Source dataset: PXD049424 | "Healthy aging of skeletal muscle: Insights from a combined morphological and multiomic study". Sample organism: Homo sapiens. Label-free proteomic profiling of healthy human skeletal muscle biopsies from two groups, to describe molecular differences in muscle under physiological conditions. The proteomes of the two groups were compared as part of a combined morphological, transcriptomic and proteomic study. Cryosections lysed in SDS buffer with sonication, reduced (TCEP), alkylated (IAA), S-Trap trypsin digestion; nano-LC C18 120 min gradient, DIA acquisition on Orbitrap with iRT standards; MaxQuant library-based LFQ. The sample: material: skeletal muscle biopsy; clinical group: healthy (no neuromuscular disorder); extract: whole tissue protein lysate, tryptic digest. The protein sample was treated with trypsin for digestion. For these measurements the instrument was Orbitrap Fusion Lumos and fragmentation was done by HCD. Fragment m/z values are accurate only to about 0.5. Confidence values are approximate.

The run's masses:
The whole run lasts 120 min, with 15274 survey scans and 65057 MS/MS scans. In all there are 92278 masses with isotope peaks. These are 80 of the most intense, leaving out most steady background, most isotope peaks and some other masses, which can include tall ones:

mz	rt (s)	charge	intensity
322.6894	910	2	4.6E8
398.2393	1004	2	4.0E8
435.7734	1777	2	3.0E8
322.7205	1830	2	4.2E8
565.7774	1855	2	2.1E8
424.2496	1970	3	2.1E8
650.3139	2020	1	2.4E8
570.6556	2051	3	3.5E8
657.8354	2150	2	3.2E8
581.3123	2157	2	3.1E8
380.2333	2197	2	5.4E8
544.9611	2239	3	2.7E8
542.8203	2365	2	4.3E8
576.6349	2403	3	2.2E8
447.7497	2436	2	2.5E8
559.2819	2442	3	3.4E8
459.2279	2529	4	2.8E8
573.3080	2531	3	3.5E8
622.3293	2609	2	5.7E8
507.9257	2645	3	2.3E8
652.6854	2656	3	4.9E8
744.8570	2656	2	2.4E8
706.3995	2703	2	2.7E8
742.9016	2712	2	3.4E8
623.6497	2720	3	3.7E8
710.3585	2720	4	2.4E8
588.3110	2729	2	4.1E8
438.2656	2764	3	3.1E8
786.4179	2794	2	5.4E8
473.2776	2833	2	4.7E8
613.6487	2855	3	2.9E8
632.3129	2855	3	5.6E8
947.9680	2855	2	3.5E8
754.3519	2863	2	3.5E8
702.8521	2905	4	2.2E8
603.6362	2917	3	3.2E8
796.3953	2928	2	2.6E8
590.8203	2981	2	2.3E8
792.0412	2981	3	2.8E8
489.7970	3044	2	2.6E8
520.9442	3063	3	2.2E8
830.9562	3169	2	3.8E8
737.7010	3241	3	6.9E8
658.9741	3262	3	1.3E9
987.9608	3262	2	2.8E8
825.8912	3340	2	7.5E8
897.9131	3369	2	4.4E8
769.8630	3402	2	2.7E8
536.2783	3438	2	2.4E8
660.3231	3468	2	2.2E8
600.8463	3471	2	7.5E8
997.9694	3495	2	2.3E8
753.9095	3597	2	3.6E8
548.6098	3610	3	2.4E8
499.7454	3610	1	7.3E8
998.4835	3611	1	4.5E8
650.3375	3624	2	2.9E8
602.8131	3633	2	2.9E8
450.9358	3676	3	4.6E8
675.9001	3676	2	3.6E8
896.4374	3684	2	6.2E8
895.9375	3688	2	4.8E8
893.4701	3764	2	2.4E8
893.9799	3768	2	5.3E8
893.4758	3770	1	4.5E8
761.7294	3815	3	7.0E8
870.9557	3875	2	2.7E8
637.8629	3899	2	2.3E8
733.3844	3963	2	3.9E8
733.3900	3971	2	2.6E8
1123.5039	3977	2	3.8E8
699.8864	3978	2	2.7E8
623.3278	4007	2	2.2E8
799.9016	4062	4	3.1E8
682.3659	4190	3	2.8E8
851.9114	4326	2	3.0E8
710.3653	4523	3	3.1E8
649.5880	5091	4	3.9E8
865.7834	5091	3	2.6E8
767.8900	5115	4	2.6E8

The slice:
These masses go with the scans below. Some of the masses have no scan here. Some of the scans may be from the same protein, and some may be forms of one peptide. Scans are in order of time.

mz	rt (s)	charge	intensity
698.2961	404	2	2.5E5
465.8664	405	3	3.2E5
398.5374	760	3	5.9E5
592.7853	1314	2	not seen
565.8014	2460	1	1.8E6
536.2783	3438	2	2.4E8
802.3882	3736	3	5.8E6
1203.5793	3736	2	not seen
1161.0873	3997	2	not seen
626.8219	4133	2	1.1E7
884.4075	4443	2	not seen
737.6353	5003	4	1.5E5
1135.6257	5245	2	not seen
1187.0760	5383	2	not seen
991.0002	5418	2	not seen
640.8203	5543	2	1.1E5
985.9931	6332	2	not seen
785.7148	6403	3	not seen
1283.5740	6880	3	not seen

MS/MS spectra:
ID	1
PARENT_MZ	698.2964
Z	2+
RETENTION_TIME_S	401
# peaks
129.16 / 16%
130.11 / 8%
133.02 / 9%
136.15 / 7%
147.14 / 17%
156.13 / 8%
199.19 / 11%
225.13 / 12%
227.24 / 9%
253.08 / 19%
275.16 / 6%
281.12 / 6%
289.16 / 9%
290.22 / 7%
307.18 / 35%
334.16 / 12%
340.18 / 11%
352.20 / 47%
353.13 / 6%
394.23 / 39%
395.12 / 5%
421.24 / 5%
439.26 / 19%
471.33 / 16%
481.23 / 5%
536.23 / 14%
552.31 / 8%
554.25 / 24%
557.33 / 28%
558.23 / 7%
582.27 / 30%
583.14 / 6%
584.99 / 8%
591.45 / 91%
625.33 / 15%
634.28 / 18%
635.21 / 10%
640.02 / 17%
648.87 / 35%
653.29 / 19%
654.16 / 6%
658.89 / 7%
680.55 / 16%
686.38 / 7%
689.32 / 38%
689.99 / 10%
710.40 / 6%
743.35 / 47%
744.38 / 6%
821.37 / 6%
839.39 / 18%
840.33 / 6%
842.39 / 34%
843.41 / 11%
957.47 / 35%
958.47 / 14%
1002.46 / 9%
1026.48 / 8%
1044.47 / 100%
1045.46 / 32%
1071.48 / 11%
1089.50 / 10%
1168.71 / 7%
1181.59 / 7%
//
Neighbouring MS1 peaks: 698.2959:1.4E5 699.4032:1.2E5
Suggested sequence: VDHSDVGEYSC(+57.02)K (confidence 99%)
Protein: Titin (TTN, Q8WZ42)
Peak identities: y1-H2O = 129.16; imm Y = 136.15; y1 = 147.14; y2-H2O = 289.16; y2 = 307.18; b3-H2O = 334.16; b3 = 352.20; b3 13C = 353.13; y3 = 394.23; y3 13C = 395.12; b4-H2O = 421.24; b4 = 439.26; b5-H2O = 536.23; b5 = 554.25; y4 = 557.33; y4 13C = 558.23; y10++ = 591.45; a6 or b11++ = 625.33; y11-H2O++ = 640.02; y11++ = 648.87; b6 = 653.29; b6 13C = 654.16; y5 = 686.38; parent-H2O++ = 689.32; b7 = 710.40; y6 = 743.35; y6 13C = 744.38; b8-H2O = 821.37; b8 = 839.39; b8 13C = 840.33; y7 = 842.39; y7 13C = 843.41; y8 = 957.47; y8 13C = 958.47; b9 = 1002.46; y9-H2O = 1026.48; y9 = 1044.47; y9 13C = 1045.46; b10-H2O = 1071.48; b10 = 1089.50; y10 = 1181.59

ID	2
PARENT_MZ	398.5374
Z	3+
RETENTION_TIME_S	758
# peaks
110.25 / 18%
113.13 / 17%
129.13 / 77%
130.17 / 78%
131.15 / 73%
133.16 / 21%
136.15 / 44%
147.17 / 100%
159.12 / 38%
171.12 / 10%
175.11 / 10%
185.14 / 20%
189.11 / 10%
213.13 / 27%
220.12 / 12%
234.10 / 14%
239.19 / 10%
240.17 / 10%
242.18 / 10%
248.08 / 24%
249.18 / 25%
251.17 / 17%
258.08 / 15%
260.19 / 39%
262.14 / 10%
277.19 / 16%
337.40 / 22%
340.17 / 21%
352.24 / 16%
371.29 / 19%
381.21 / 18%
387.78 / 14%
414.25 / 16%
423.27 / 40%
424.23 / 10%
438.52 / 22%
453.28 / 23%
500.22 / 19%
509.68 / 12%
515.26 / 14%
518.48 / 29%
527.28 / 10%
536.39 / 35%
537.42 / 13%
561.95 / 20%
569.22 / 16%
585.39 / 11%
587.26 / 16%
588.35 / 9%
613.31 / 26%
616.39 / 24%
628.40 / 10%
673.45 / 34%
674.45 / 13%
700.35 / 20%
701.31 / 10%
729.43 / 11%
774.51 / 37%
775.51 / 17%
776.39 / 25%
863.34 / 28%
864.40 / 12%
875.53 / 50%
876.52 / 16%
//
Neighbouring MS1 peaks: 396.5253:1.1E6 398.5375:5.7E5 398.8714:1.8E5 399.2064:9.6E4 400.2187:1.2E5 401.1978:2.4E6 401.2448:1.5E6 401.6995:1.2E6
Suggested sequence: ASC(+57.02)TTHLYIK (confidence 99%)
Protein: Titin (TTN, Q8WZ42)
Peak identities: imm H = 110.25; y1-H2O = 129.13; y1-NH3 = 130.17; imm Y = 136.15; y1 = 147.17; b2 = 159.12; y2-H2O = 242.18; y2 = 260.19; y5++ = 337.40; y6++ = 387.78; y3 = 423.27; y3 13C = 424.23; y7++ = 438.52; y8++ = 518.48; y4 = 536.39; y4 13C = 537.42; y9++ = 561.95; y5 = 673.45; y5 13C = 674.45; y6 = 774.51; y6 13C = 775.51; y7 = 875.53; y7 13C = 876.52

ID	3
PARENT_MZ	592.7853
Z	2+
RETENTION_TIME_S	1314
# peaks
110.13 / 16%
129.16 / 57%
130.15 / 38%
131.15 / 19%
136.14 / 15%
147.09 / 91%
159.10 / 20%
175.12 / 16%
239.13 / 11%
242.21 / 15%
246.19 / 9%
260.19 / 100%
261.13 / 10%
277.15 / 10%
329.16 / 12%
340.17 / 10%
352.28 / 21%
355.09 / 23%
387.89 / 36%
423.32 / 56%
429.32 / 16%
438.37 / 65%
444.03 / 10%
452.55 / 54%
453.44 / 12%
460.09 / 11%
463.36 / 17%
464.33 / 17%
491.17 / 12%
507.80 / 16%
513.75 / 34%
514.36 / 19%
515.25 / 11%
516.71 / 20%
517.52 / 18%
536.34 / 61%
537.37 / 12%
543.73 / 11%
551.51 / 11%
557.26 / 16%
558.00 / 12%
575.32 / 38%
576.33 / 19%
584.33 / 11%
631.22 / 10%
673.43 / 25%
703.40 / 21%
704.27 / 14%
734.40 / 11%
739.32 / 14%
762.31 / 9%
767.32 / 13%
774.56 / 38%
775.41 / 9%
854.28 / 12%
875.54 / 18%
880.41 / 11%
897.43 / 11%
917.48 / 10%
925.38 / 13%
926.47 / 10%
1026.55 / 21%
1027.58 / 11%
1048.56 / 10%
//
Against scan 2, the neutral mass is about 9.03 Da lighter. Shared peaks include scan 2's y2, y3, y4, y5, y6, y6++, y7 and y7++. Shifted by that mass, divided by the ion's charge: that scan's y8++ to 513.75, y9++ to 557.26.
Suggested sequence: ASC(+47.98)TTHLYIK (confidence 90%)
Protein: Titin (TTN, Q8WZ42)
Peak identities: imm H = 110.13; y1-H2O = 129.16; imm Y = 136.14; y1 = 147.09; b2 = 159.10; y2-H2O = 242.21; y2 = 260.19; y6++ = 387.89; y3 = 423.32; y7++ = 438.37; y8++ = 513.75; y4 = 536.34; y4 13C = 537.37; y9++ = 557.26; b6-H2O = 631.22; y5 = 673.43; b7 = 762.31; y6 = 774.56; y6 13C = 775.41; y7 = 875.54; a8 = 897.43; b8 = 925.38; y8 = 1026.55; y8 13C = 1027.58

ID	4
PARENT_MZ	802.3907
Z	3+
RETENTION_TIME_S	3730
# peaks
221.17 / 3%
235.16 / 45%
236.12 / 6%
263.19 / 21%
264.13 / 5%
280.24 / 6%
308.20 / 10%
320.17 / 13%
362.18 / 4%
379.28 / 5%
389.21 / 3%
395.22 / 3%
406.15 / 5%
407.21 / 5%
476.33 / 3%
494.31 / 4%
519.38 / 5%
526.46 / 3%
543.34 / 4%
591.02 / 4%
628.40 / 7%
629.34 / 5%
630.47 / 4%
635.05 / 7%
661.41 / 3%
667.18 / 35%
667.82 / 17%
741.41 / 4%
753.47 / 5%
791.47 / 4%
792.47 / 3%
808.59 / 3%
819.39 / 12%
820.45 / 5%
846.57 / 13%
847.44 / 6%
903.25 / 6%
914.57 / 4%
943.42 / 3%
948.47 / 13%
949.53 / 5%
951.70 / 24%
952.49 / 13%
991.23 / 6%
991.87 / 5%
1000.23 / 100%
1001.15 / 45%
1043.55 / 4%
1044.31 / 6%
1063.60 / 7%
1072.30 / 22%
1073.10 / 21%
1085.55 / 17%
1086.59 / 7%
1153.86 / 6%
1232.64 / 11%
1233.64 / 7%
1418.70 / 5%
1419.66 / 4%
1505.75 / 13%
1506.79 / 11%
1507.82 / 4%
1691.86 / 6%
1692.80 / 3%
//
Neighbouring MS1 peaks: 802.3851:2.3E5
Suggested sequence: VYGSPPISVSWFHEGNEISSGR (confidence 99%)
Protein: Titin (TTN, Q8WZ42)
Peak identities: a2 = 235.16; b2 = 263.19; b3 = 320.17; a4 = 379.28; a5 = 476.33; y5 = 519.38; y10++ = 543.34; y18+++ = 667.18; y13++ = 753.47; y8 = 819.39; y8 13C = 820.45; y15++ = 846.57; y16++ = 903.25; y9 = 948.47; y9 13C = 949.53; y17++ = 951.70; y18++ = 1000.23; y19++ = 1043.55; y20++ = 1072.30; y10 = 1085.55; y10 13C = 1086.59; y21++ = 1153.86; y11 = 1232.64; y11 13C = 1233.64; y12 = 1418.70; y12 13C = 1419.66; y13 = 1505.75; y13 13C = 1506.79; y15 = 1691.86; y15 13C = 1692.80

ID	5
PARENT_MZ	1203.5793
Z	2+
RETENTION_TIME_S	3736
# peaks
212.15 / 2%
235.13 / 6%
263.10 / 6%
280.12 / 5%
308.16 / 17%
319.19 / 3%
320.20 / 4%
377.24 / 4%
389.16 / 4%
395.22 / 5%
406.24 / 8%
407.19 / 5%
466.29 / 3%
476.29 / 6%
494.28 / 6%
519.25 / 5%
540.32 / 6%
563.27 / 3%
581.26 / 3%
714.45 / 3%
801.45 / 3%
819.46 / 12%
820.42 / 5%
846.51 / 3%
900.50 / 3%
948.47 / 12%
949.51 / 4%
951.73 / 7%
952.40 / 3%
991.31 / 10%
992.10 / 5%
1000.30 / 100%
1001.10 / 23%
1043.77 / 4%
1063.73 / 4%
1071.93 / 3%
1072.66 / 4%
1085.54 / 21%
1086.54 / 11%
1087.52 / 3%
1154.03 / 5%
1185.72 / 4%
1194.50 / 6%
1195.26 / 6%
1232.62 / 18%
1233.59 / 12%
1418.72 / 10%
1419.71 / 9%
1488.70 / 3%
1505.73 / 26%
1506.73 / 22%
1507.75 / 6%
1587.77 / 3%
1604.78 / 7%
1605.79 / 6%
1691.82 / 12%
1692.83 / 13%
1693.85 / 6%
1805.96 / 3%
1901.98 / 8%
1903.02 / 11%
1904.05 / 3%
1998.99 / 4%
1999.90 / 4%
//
Suggested sequence: VYGSPPISVSWFHEGNEISSGR as its M+1 isotope (confidence 98%)
Protein: Titin (TTN, Q8WZ42)
Peak identities: a2 = 235.13; b2 = 263.10; y3 = 319.19; b3 = 320.20; y4 = 406.24; b4 = 407.19; a5 = 476.29; y5 = 519.25; b7 = 714.45; y8 = 819.46; y8 13C = 820.42; y15++ = 846.51; b9 = 900.50; y9 = 948.47; y9 13C = 949.51; y17++ = 951.73; y18++ = 1000.30; y19++ = 1043.77; y10 = 1085.54; y10 13C = 1086.54; y11 = 1232.62; y11 13C = 1233.59; y12 = 1418.72; y12 13C = 1419.71; y13-NH3 = 1488.70; y13 = 1505.73; y13 13C = 1506.73; y14-NH3 = 1587.77; y14 = 1604.78; y14 13C = 1605.79; y15 = 1691.82; y15 13C = 1692.83; y17 = 1901.98; y17 13C = 1903.02; y18 = 1998.99

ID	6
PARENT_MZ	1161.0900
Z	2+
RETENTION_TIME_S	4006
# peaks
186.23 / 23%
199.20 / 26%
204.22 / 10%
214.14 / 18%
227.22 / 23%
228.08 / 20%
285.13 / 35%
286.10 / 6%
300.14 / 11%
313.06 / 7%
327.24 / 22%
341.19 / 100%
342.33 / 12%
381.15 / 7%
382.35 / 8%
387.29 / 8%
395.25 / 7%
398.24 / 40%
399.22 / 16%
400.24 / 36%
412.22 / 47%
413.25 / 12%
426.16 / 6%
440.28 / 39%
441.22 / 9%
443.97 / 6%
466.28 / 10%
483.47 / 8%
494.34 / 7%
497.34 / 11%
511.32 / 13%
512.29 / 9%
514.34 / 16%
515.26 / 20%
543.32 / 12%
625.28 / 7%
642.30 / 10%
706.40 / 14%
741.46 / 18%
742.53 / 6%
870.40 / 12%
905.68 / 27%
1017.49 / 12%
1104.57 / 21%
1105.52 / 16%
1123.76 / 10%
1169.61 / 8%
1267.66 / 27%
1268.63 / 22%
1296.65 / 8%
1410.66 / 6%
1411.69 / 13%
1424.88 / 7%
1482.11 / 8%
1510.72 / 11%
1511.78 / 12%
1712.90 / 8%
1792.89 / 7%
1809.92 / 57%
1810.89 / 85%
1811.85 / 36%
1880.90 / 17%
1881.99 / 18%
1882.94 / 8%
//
Suggested sequence: IINVAPSDSGVYSFEVQNPVGK as its M+1 isotope (confidence 35%) / IIN(+0.98)VAPSDSGVYSFEVQNPVGK (confidence 5%) / something unlisted (confidence 60%)
Protein: Titin (TTN, Q8WZ42), if the peptide is right
Peak identities, taking the likeliest candidate: y2-H2O = 186.23; a2 = 199.20; y2 = 204.22; b2 = 227.22; y3-H2O = 285.13; b3 = 341.19; y4-H2O = 382.35; y4 = 400.24; a4 = 412.22; b4 = 440.28; b4 13C = 441.22; a5 = 483.47; b5-NH3 = 494.34; y5-NH3 = 497.34; b5 = 511.32; y5 = 514.34; y6 = 642.30; y7 = 741.46; y7 13C = 742.53; y8 = 870.40; y17++ = 905.68; y9 = 1017.49; y10 = 1104.57; y10 13C = 1105.52; y11 = 1267.66; y11 13C = 1268.63; y14 = 1510.72; y14 13C = 1511.78; y16 = 1712.90; y17-NH3 = 1792.89; y17 = 1809.92; y18 = 1880.90; y18 13C = 1881.99

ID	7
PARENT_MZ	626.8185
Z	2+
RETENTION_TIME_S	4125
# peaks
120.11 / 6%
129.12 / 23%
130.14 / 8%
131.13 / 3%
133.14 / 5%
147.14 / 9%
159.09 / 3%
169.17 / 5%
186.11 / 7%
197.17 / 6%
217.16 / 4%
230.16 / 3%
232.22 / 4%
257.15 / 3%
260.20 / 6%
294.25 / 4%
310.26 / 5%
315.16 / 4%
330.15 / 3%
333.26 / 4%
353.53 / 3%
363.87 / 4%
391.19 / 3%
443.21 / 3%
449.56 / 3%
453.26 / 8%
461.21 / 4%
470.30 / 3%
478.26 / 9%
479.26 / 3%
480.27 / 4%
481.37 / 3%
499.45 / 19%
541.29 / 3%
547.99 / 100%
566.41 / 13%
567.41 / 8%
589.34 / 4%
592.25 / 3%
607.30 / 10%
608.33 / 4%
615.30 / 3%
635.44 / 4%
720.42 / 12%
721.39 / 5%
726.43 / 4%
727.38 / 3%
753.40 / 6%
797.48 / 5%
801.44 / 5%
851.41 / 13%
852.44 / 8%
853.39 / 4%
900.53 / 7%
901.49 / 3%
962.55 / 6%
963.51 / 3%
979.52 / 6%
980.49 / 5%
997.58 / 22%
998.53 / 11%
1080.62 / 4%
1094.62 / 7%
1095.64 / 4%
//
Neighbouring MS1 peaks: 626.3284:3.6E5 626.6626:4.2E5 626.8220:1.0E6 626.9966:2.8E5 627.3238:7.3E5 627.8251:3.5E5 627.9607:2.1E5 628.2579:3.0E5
Suggested sequence: GTPPFSVSWFK (confidence 90%)
Protein: Titin (TTN, Q8WZ42)
Peak identities: imm F = 120.11; y1-H2O = 129.12; y1 = 147.14; y2 = 294.25; y3 = 480.27; y8++ = 499.45; y9++ = 547.99; y6 = 753.40; y7 = 900.53; y7 13C = 901.49; y8-H2O = 979.52; y8 = 997.58; y8 13C = 998.53; y9 = 1094.62; y9 13C = 1095.64

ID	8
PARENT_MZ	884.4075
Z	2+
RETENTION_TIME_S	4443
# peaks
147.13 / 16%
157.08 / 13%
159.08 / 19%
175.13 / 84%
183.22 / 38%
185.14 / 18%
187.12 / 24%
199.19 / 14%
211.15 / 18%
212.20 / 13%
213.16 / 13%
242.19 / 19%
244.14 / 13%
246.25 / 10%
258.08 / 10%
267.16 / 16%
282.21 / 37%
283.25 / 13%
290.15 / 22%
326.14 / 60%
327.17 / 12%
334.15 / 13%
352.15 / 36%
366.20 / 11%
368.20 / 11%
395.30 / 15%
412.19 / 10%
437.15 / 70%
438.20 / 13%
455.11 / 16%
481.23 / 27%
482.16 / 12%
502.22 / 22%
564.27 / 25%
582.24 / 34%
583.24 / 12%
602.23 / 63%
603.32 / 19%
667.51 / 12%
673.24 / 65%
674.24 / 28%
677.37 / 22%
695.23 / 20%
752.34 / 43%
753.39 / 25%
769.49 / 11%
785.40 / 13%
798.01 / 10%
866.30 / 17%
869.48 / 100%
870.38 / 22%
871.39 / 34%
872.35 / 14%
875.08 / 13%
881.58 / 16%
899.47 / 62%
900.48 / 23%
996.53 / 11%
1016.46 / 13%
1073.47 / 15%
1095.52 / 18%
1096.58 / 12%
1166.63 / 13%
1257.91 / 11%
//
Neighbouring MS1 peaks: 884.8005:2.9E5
Suggested sequence: DVHETLGFPVAFEC(+47.98)R (confidence 90%)
Protein: Titin (TTN, Q8WZ42)
Peak identities: y1-H2O = 157.08; y1 = 175.13; a2 = 187.12; y2 = 326.14; b3-H2O = 334.15; b3 = 352.15; y3-H2O = 437.15; y3-H2O 13C = 438.20; y3 = 455.11; b4 = 481.23; b4 13C = 482.16; b5-H2O = 564.27; b5 = 582.24; b5 13C = 583.24; y4 = 602.23; y4 13C = 603.32; y5 = 673.24; y5 13C = 674.24; b6-H2O = 677.37; b6 = 695.23; b7 = 752.34; b7 13C = 753.39; y7 = 869.48; y7 13C = 870.38; b8 = 899.47; b8 13C = 900.48; b9 = 996.53; y8 = 1016.46; y9 = 1073.47; b10 = 1095.52; b10 13C = 1096.58; b11 = 1166.63

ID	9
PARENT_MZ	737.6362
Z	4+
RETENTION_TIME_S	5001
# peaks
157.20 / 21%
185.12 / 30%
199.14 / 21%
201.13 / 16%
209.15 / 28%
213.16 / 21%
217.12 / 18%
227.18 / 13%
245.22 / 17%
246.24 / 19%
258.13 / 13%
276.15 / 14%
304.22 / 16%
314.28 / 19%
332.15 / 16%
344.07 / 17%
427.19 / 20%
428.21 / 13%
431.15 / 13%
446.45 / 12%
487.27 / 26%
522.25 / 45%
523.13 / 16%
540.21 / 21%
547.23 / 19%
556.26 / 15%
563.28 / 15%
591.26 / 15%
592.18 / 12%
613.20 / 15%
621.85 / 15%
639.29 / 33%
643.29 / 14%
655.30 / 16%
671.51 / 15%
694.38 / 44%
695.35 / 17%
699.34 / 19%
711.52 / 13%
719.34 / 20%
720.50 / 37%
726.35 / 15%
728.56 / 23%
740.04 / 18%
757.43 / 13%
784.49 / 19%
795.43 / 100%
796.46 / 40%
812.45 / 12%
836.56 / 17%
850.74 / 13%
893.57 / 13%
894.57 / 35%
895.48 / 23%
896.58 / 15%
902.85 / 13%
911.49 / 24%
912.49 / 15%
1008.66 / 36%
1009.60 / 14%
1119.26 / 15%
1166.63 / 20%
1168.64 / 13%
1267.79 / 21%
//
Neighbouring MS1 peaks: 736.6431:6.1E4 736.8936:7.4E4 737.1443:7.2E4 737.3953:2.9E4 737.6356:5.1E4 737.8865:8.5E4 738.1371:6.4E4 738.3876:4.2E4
Suggested sequence: EPPSFVQKPDPMDVLTGTNVTFTSIVK (confidence 99%)
Protein: Titin (TTN, Q8WZ42)
Peak identities: a2 = 199.14; b2-H2O = 209.15; b2 = 227.18; y2 = 246.24; y4 = 446.45; b5-H2O = 540.21; y5 = 547.23; b10++ = 563.28; b6-H2O = 639.29; y6 = 694.38; y6 13C = 695.35; b14++ = 784.49; y7 = 795.43; y7 13C = 796.46; y8 = 894.57; y9 = 1008.66; y9 13C = 1009.60; y11 = 1166.63; y12 = 1267.79

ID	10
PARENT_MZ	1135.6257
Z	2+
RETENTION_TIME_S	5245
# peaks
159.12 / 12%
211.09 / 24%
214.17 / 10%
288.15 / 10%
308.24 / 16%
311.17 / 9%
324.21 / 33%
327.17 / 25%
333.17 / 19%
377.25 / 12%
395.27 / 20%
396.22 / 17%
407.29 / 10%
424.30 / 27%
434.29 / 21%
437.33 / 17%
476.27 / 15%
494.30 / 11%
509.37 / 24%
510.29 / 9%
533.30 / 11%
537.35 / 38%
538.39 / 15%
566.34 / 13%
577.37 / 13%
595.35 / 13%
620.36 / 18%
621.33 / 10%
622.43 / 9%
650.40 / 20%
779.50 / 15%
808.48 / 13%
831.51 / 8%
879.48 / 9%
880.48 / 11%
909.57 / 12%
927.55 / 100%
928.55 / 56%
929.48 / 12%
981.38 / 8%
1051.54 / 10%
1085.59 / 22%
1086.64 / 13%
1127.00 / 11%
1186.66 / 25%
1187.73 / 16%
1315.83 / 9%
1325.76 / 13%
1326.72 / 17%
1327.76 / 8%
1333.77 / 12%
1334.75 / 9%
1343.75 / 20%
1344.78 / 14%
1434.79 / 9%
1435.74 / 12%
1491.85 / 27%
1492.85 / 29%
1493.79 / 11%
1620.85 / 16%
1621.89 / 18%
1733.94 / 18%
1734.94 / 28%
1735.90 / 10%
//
Suggested sequence: (+27.99)-GKPLILEGTFTGTPPISVTWK (confidence 80%) / GK(+27.99)PLILEGTFTGTPPISVTWK (confidence 10%)
These differ only in where the modification sits.
Protein: Titin (TTN, Q8WZ42)
Peak identities, taking the likeliest candidate: imm W = 159.12; b2 = 214.17; b3 = 311.17; y2 = 333.17; b4-NH3 = 407.29; b4 = 424.30; y3 = 434.29; a5 = 509.37; y4 = 533.30; b5 = 537.35; b5 13C = 538.39; y5 = 620.36; b6 = 650.40; b7 = 779.50; a8 = 808.48; a9 or y8-H2O = 909.57; y8 = 927.55; y8 13C = 928.55; y10 = 1085.59; y10 13C = 1086.64; y11 = 1186.66; y11 13C = 1187.73; b13-H2O = 1325.76; b13-NH3 = 1326.72; b13-NH3 13C = 1327.76; y12 = 1333.77; y12 13C = 1334.75; b13 = 1343.75; b13 13C = 1344.78; y13 = 1434.79; y14 = 1491.85; y14 13C = 1492.85; y15 = 1620.85; y15 13C = 1621.89; y16 = 1733.94

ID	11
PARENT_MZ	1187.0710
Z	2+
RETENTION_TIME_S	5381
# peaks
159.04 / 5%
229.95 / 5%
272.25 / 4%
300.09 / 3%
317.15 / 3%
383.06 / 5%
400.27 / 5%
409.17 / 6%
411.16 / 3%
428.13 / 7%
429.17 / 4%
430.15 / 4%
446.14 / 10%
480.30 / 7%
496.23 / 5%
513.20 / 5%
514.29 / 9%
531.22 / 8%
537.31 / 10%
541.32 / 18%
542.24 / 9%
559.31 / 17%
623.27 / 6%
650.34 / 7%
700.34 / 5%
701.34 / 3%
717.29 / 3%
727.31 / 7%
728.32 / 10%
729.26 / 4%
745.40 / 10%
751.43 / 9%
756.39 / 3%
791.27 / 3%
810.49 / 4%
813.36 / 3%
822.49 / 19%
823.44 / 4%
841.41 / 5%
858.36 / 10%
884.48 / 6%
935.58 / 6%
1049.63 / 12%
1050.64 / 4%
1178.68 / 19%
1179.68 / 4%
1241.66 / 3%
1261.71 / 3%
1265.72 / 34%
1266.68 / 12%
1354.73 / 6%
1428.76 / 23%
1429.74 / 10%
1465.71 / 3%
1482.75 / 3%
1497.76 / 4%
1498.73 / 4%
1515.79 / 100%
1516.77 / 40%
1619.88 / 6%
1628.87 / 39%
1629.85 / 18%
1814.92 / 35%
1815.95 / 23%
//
Suggested sequence: ESDNIWISYSENIATLQFSR (confidence 99%)
Protein: Titin (TTN, Q8WZ42)
Peak identities: imm W = 159.04; y3 = 409.17; b4-H2O = 428.13; b4 = 446.14; a5 = 531.22; y4 = 537.31; b5-H2O = 541.32; b5 = 559.31; y5 = 650.34; a6 = 717.29; b6-H2O = 727.31; b6-NH3 = 728.32; b6-NH3 13C = 729.26; b6 = 745.40; y6 = 751.43; y7 = 822.49; y7 13C = 823.44; b7-NH3 = 841.41; b7 = 858.36; y8 = 935.58; y9 = 1049.63; y9 13C = 1050.64; y10 = 1178.68; y10 13C = 1179.68; y11 = 1265.72; y11 13C = 1266.68; y12 = 1428.76; y12 13C = 1429.74; y13-H2O = 1497.76; y13 = 1515.79; y13 13C = 1516.77; y14 = 1628.87; y14 13C = 1629.85; y15 = 1814.92; y15 13C = 1815.95

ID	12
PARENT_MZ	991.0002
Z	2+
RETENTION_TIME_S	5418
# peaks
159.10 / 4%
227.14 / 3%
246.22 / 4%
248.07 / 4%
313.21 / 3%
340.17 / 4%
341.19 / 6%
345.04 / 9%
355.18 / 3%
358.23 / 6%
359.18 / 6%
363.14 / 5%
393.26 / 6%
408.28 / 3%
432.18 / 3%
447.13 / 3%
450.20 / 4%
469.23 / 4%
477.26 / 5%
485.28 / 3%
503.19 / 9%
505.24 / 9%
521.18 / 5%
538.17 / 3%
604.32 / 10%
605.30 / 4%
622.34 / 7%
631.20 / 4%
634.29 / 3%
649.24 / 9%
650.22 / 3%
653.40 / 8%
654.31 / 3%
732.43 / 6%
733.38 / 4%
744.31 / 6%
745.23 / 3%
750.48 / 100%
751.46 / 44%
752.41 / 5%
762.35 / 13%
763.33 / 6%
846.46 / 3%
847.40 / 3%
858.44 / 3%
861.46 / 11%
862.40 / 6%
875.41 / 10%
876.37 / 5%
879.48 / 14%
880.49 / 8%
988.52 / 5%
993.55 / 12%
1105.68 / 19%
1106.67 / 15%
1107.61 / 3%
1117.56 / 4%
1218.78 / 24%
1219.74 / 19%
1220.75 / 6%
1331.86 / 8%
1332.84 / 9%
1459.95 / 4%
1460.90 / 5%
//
Suggested sequence: no reliable match

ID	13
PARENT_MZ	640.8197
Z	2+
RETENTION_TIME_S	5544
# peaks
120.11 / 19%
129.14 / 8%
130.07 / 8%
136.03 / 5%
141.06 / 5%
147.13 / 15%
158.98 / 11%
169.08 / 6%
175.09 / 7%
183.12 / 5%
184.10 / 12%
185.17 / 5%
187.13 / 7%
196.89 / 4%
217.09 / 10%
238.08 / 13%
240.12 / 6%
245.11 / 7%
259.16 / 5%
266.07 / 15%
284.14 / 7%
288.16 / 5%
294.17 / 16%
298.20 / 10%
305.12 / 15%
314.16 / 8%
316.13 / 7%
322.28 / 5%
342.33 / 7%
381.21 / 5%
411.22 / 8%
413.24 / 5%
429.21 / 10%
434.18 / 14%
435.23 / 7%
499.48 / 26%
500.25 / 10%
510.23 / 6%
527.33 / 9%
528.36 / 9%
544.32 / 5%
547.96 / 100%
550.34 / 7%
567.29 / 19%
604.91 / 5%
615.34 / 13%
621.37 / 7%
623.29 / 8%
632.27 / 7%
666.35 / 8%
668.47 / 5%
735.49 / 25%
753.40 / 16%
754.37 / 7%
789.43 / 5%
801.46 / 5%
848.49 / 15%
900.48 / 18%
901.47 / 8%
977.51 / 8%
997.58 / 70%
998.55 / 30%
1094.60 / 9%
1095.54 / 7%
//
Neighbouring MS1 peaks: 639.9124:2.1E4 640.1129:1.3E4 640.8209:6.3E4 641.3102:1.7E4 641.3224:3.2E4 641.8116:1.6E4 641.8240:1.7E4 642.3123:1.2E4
Against scan 7, this peptide measures about 28.00 Da heavier. Shared peaks include that scan's y1, y2, y6, y7, y8, y8++, y9 and y9++.
Suggested sequence: (+27.99)-GTPPFSVSWFK (confidence 85%) / something unlisted (confidence 15%)
Protein: Titin (TTN, Q8WZ42)
Peak identities: imm F = 120.11; y1-H2O = 129.14; y1 = 147.13; b2-H2O = 169.08; b2 = 187.13; b3-H2O = 266.07; b3 = 284.14; y2 = 294.17; b4 = 381.21; y8++ = 499.48; b5-H2O = 510.23; b5 = 528.36; y9++ = 547.96; y4-NH3 = 550.34; y4 = 567.29; b6 = 615.34; y5 = 666.35; y6-H2O = 735.49; y6 = 753.40; y6 13C = 754.37; b8 = 801.46; y7 = 900.48; y7 13C = 901.47; y8 = 997.58; y8 13C = 998.55; y9 = 1094.60; y9 13C = 1095.54

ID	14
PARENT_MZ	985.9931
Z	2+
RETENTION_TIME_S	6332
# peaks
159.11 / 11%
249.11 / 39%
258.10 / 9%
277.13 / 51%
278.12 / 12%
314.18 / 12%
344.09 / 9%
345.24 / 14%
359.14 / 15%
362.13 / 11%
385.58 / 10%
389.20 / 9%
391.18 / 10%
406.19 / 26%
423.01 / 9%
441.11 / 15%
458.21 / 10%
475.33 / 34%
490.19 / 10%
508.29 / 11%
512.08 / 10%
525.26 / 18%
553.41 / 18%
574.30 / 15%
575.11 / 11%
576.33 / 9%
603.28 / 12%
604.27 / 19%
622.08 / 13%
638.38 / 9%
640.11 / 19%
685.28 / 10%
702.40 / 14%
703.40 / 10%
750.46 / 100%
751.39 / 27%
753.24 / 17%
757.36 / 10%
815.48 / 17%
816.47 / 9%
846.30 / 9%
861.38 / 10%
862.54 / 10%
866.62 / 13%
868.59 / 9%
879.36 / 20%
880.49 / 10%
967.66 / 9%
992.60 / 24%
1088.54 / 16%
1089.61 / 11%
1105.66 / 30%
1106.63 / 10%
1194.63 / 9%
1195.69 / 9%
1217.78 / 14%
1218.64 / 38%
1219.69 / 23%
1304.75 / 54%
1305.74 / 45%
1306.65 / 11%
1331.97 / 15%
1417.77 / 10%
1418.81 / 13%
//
Suggested sequence: DSC(+47.98)SAQILILEPPYFVK (confidence 85%) / something unlisted (confidence 15%)
Protein: Titin (TTN, Q8WZ42)
Peak identities: b4-H2O = 423.01; b4 = 441.11; b5 = 512.08; y9++ = 553.41; b6 = 640.11; y6 = 750.46; y6 13C = 751.39; b7 = 753.24; y7 = 879.36; y7 13C = 880.49; y8 = 992.60; y9 = 1105.66; y9 13C = 1106.63; y10 = 1218.64; y10 13C = 1219.69

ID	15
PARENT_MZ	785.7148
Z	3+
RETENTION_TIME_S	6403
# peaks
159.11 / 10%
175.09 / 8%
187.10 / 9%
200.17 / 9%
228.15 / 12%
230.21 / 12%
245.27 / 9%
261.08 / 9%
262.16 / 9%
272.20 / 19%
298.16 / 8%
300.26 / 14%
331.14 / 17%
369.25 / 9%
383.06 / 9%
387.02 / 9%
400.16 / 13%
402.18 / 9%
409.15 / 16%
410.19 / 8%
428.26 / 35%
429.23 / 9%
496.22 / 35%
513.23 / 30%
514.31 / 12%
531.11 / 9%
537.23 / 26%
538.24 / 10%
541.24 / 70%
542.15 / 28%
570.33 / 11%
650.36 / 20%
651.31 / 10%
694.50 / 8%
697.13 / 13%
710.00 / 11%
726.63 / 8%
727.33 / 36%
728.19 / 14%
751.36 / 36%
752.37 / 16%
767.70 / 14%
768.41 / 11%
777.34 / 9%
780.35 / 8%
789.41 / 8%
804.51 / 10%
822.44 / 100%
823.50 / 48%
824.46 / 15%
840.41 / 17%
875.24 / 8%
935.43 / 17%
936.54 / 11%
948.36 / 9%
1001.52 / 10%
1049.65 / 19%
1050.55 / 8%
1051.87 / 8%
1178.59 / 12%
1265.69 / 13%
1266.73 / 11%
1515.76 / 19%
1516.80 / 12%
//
Suggested sequence: ESD(-18.01)NIWISYSENIATLQFSR (confidence 40%) / ES(-18.01)DNIWISYSENIATLQFSR (confidence 15%) / E(-18.01)SDNIWISYSENIATLQFSR (confidence 10%) / ESDNIWIS(-18.01)YSENIATLQFSR (confidence 10%) / something unlisted (confidence 25%)
These differ only in where the modification sits.
Protein: Titin (TTN, Q8WZ42), if the peptide is right
Peak identities, taking the likeliest candidate: imm W = 159.11; y1 = 175.09; y2 = 262.16; a4 = 400.16; y3 = 409.15; b4 = 428.26; b4 13C = 429.23; a5 = 513.23; y4 = 537.23; y4 13C = 538.24; b5 = 541.24; b5 13C = 542.15; y5 = 650.36; y5 13C = 651.31; b6 = 727.33; b6 13C = 728.19; y6 = 751.36; y6 13C = 752.37; b13++ = 767.70; y7-H2O = 804.51; y7 = 822.44; y7 13C = 823.50; b7 = 840.41; y8 = 935.43; y8 13C = 936.54; y9 = 1049.65; y9 13C = 1050.55; y10 = 1178.59; y11 = 1265.69; y11 13C = 1266.73; y13 = 1515.76; y13 13C = 1516.80

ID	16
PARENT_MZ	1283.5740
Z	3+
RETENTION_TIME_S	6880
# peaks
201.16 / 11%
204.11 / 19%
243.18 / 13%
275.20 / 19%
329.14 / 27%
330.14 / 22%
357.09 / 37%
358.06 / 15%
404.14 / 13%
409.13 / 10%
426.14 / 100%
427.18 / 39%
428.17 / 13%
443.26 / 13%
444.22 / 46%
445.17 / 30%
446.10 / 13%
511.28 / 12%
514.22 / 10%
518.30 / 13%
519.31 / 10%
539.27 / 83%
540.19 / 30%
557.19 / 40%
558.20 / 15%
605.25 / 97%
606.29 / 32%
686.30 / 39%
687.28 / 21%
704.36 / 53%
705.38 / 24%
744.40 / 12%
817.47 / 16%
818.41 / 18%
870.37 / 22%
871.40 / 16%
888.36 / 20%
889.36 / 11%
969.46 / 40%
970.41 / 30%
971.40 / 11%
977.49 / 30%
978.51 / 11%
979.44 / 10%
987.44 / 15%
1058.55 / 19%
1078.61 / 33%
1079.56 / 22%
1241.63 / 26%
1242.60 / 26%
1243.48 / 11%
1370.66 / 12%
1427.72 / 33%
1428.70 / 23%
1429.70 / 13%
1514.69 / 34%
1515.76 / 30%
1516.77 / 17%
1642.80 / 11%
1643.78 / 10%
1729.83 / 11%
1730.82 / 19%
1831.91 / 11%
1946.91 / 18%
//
Suggested sequence: none found

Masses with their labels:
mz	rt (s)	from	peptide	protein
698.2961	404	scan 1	VDHSDVGEYSC(+57.02)K	TTN
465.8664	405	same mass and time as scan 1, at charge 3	VDHSDVGEYSC(+57.02)K	TTN
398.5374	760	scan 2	ASC(+57.02)TTHLYIK	TTN
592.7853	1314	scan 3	ASC(+47.98)TTHLYIK	TTN
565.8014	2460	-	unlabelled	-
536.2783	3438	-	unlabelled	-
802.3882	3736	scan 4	VYGSPPISVSWFHEGNEISSGR	TTN
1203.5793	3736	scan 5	VYGSPPISVSWFHEGNEISSGR as its M+1 isotope	TTN
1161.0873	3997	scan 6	IINVAPSDSGVYSFEVQNPVGK as its M+1 isotope (only a guess)	TTN, if the peptide is right
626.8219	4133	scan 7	GTPPFSVSWFK	TTN
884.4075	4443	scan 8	DVHETLGFPVAFEC(+47.98)R	TTN
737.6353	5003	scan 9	EPPSFVQKPDPMDVLTGTNVTFTSIVK	TTN
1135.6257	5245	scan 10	(+27.99)-GKPLILEGTFTGTPPISVTWK (site uncertain)	TTN
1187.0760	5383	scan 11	ESDNIWISYSENIATLQFSR	TTN
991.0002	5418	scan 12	unlabelled	-
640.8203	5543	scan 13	(+27.99)-GTPPFSVSWFK	TTN
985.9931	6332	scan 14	DSC(+47.98)SAQILILEPPYFVK	TTN
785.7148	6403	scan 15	ESD(-18.01)NIWISYSENIATLQFSR (only a guess)	TTN, if the peptide is right
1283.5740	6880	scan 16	unlabelled	-

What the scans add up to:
- Scans 1, 2, 3, 4, 5, 7, 8, 9, 10, 11, 13 and 14: 9 peptides of Titin (TTN, Q8WZ42). These scans cover residues 8009-8020, 8051-8065, 8462-8481, 8632-8653, 8700-8737, 8783-8792, 8809-8829 and 8876-8892 of its 34350 residues. Scans 6 and 15 may belong here too.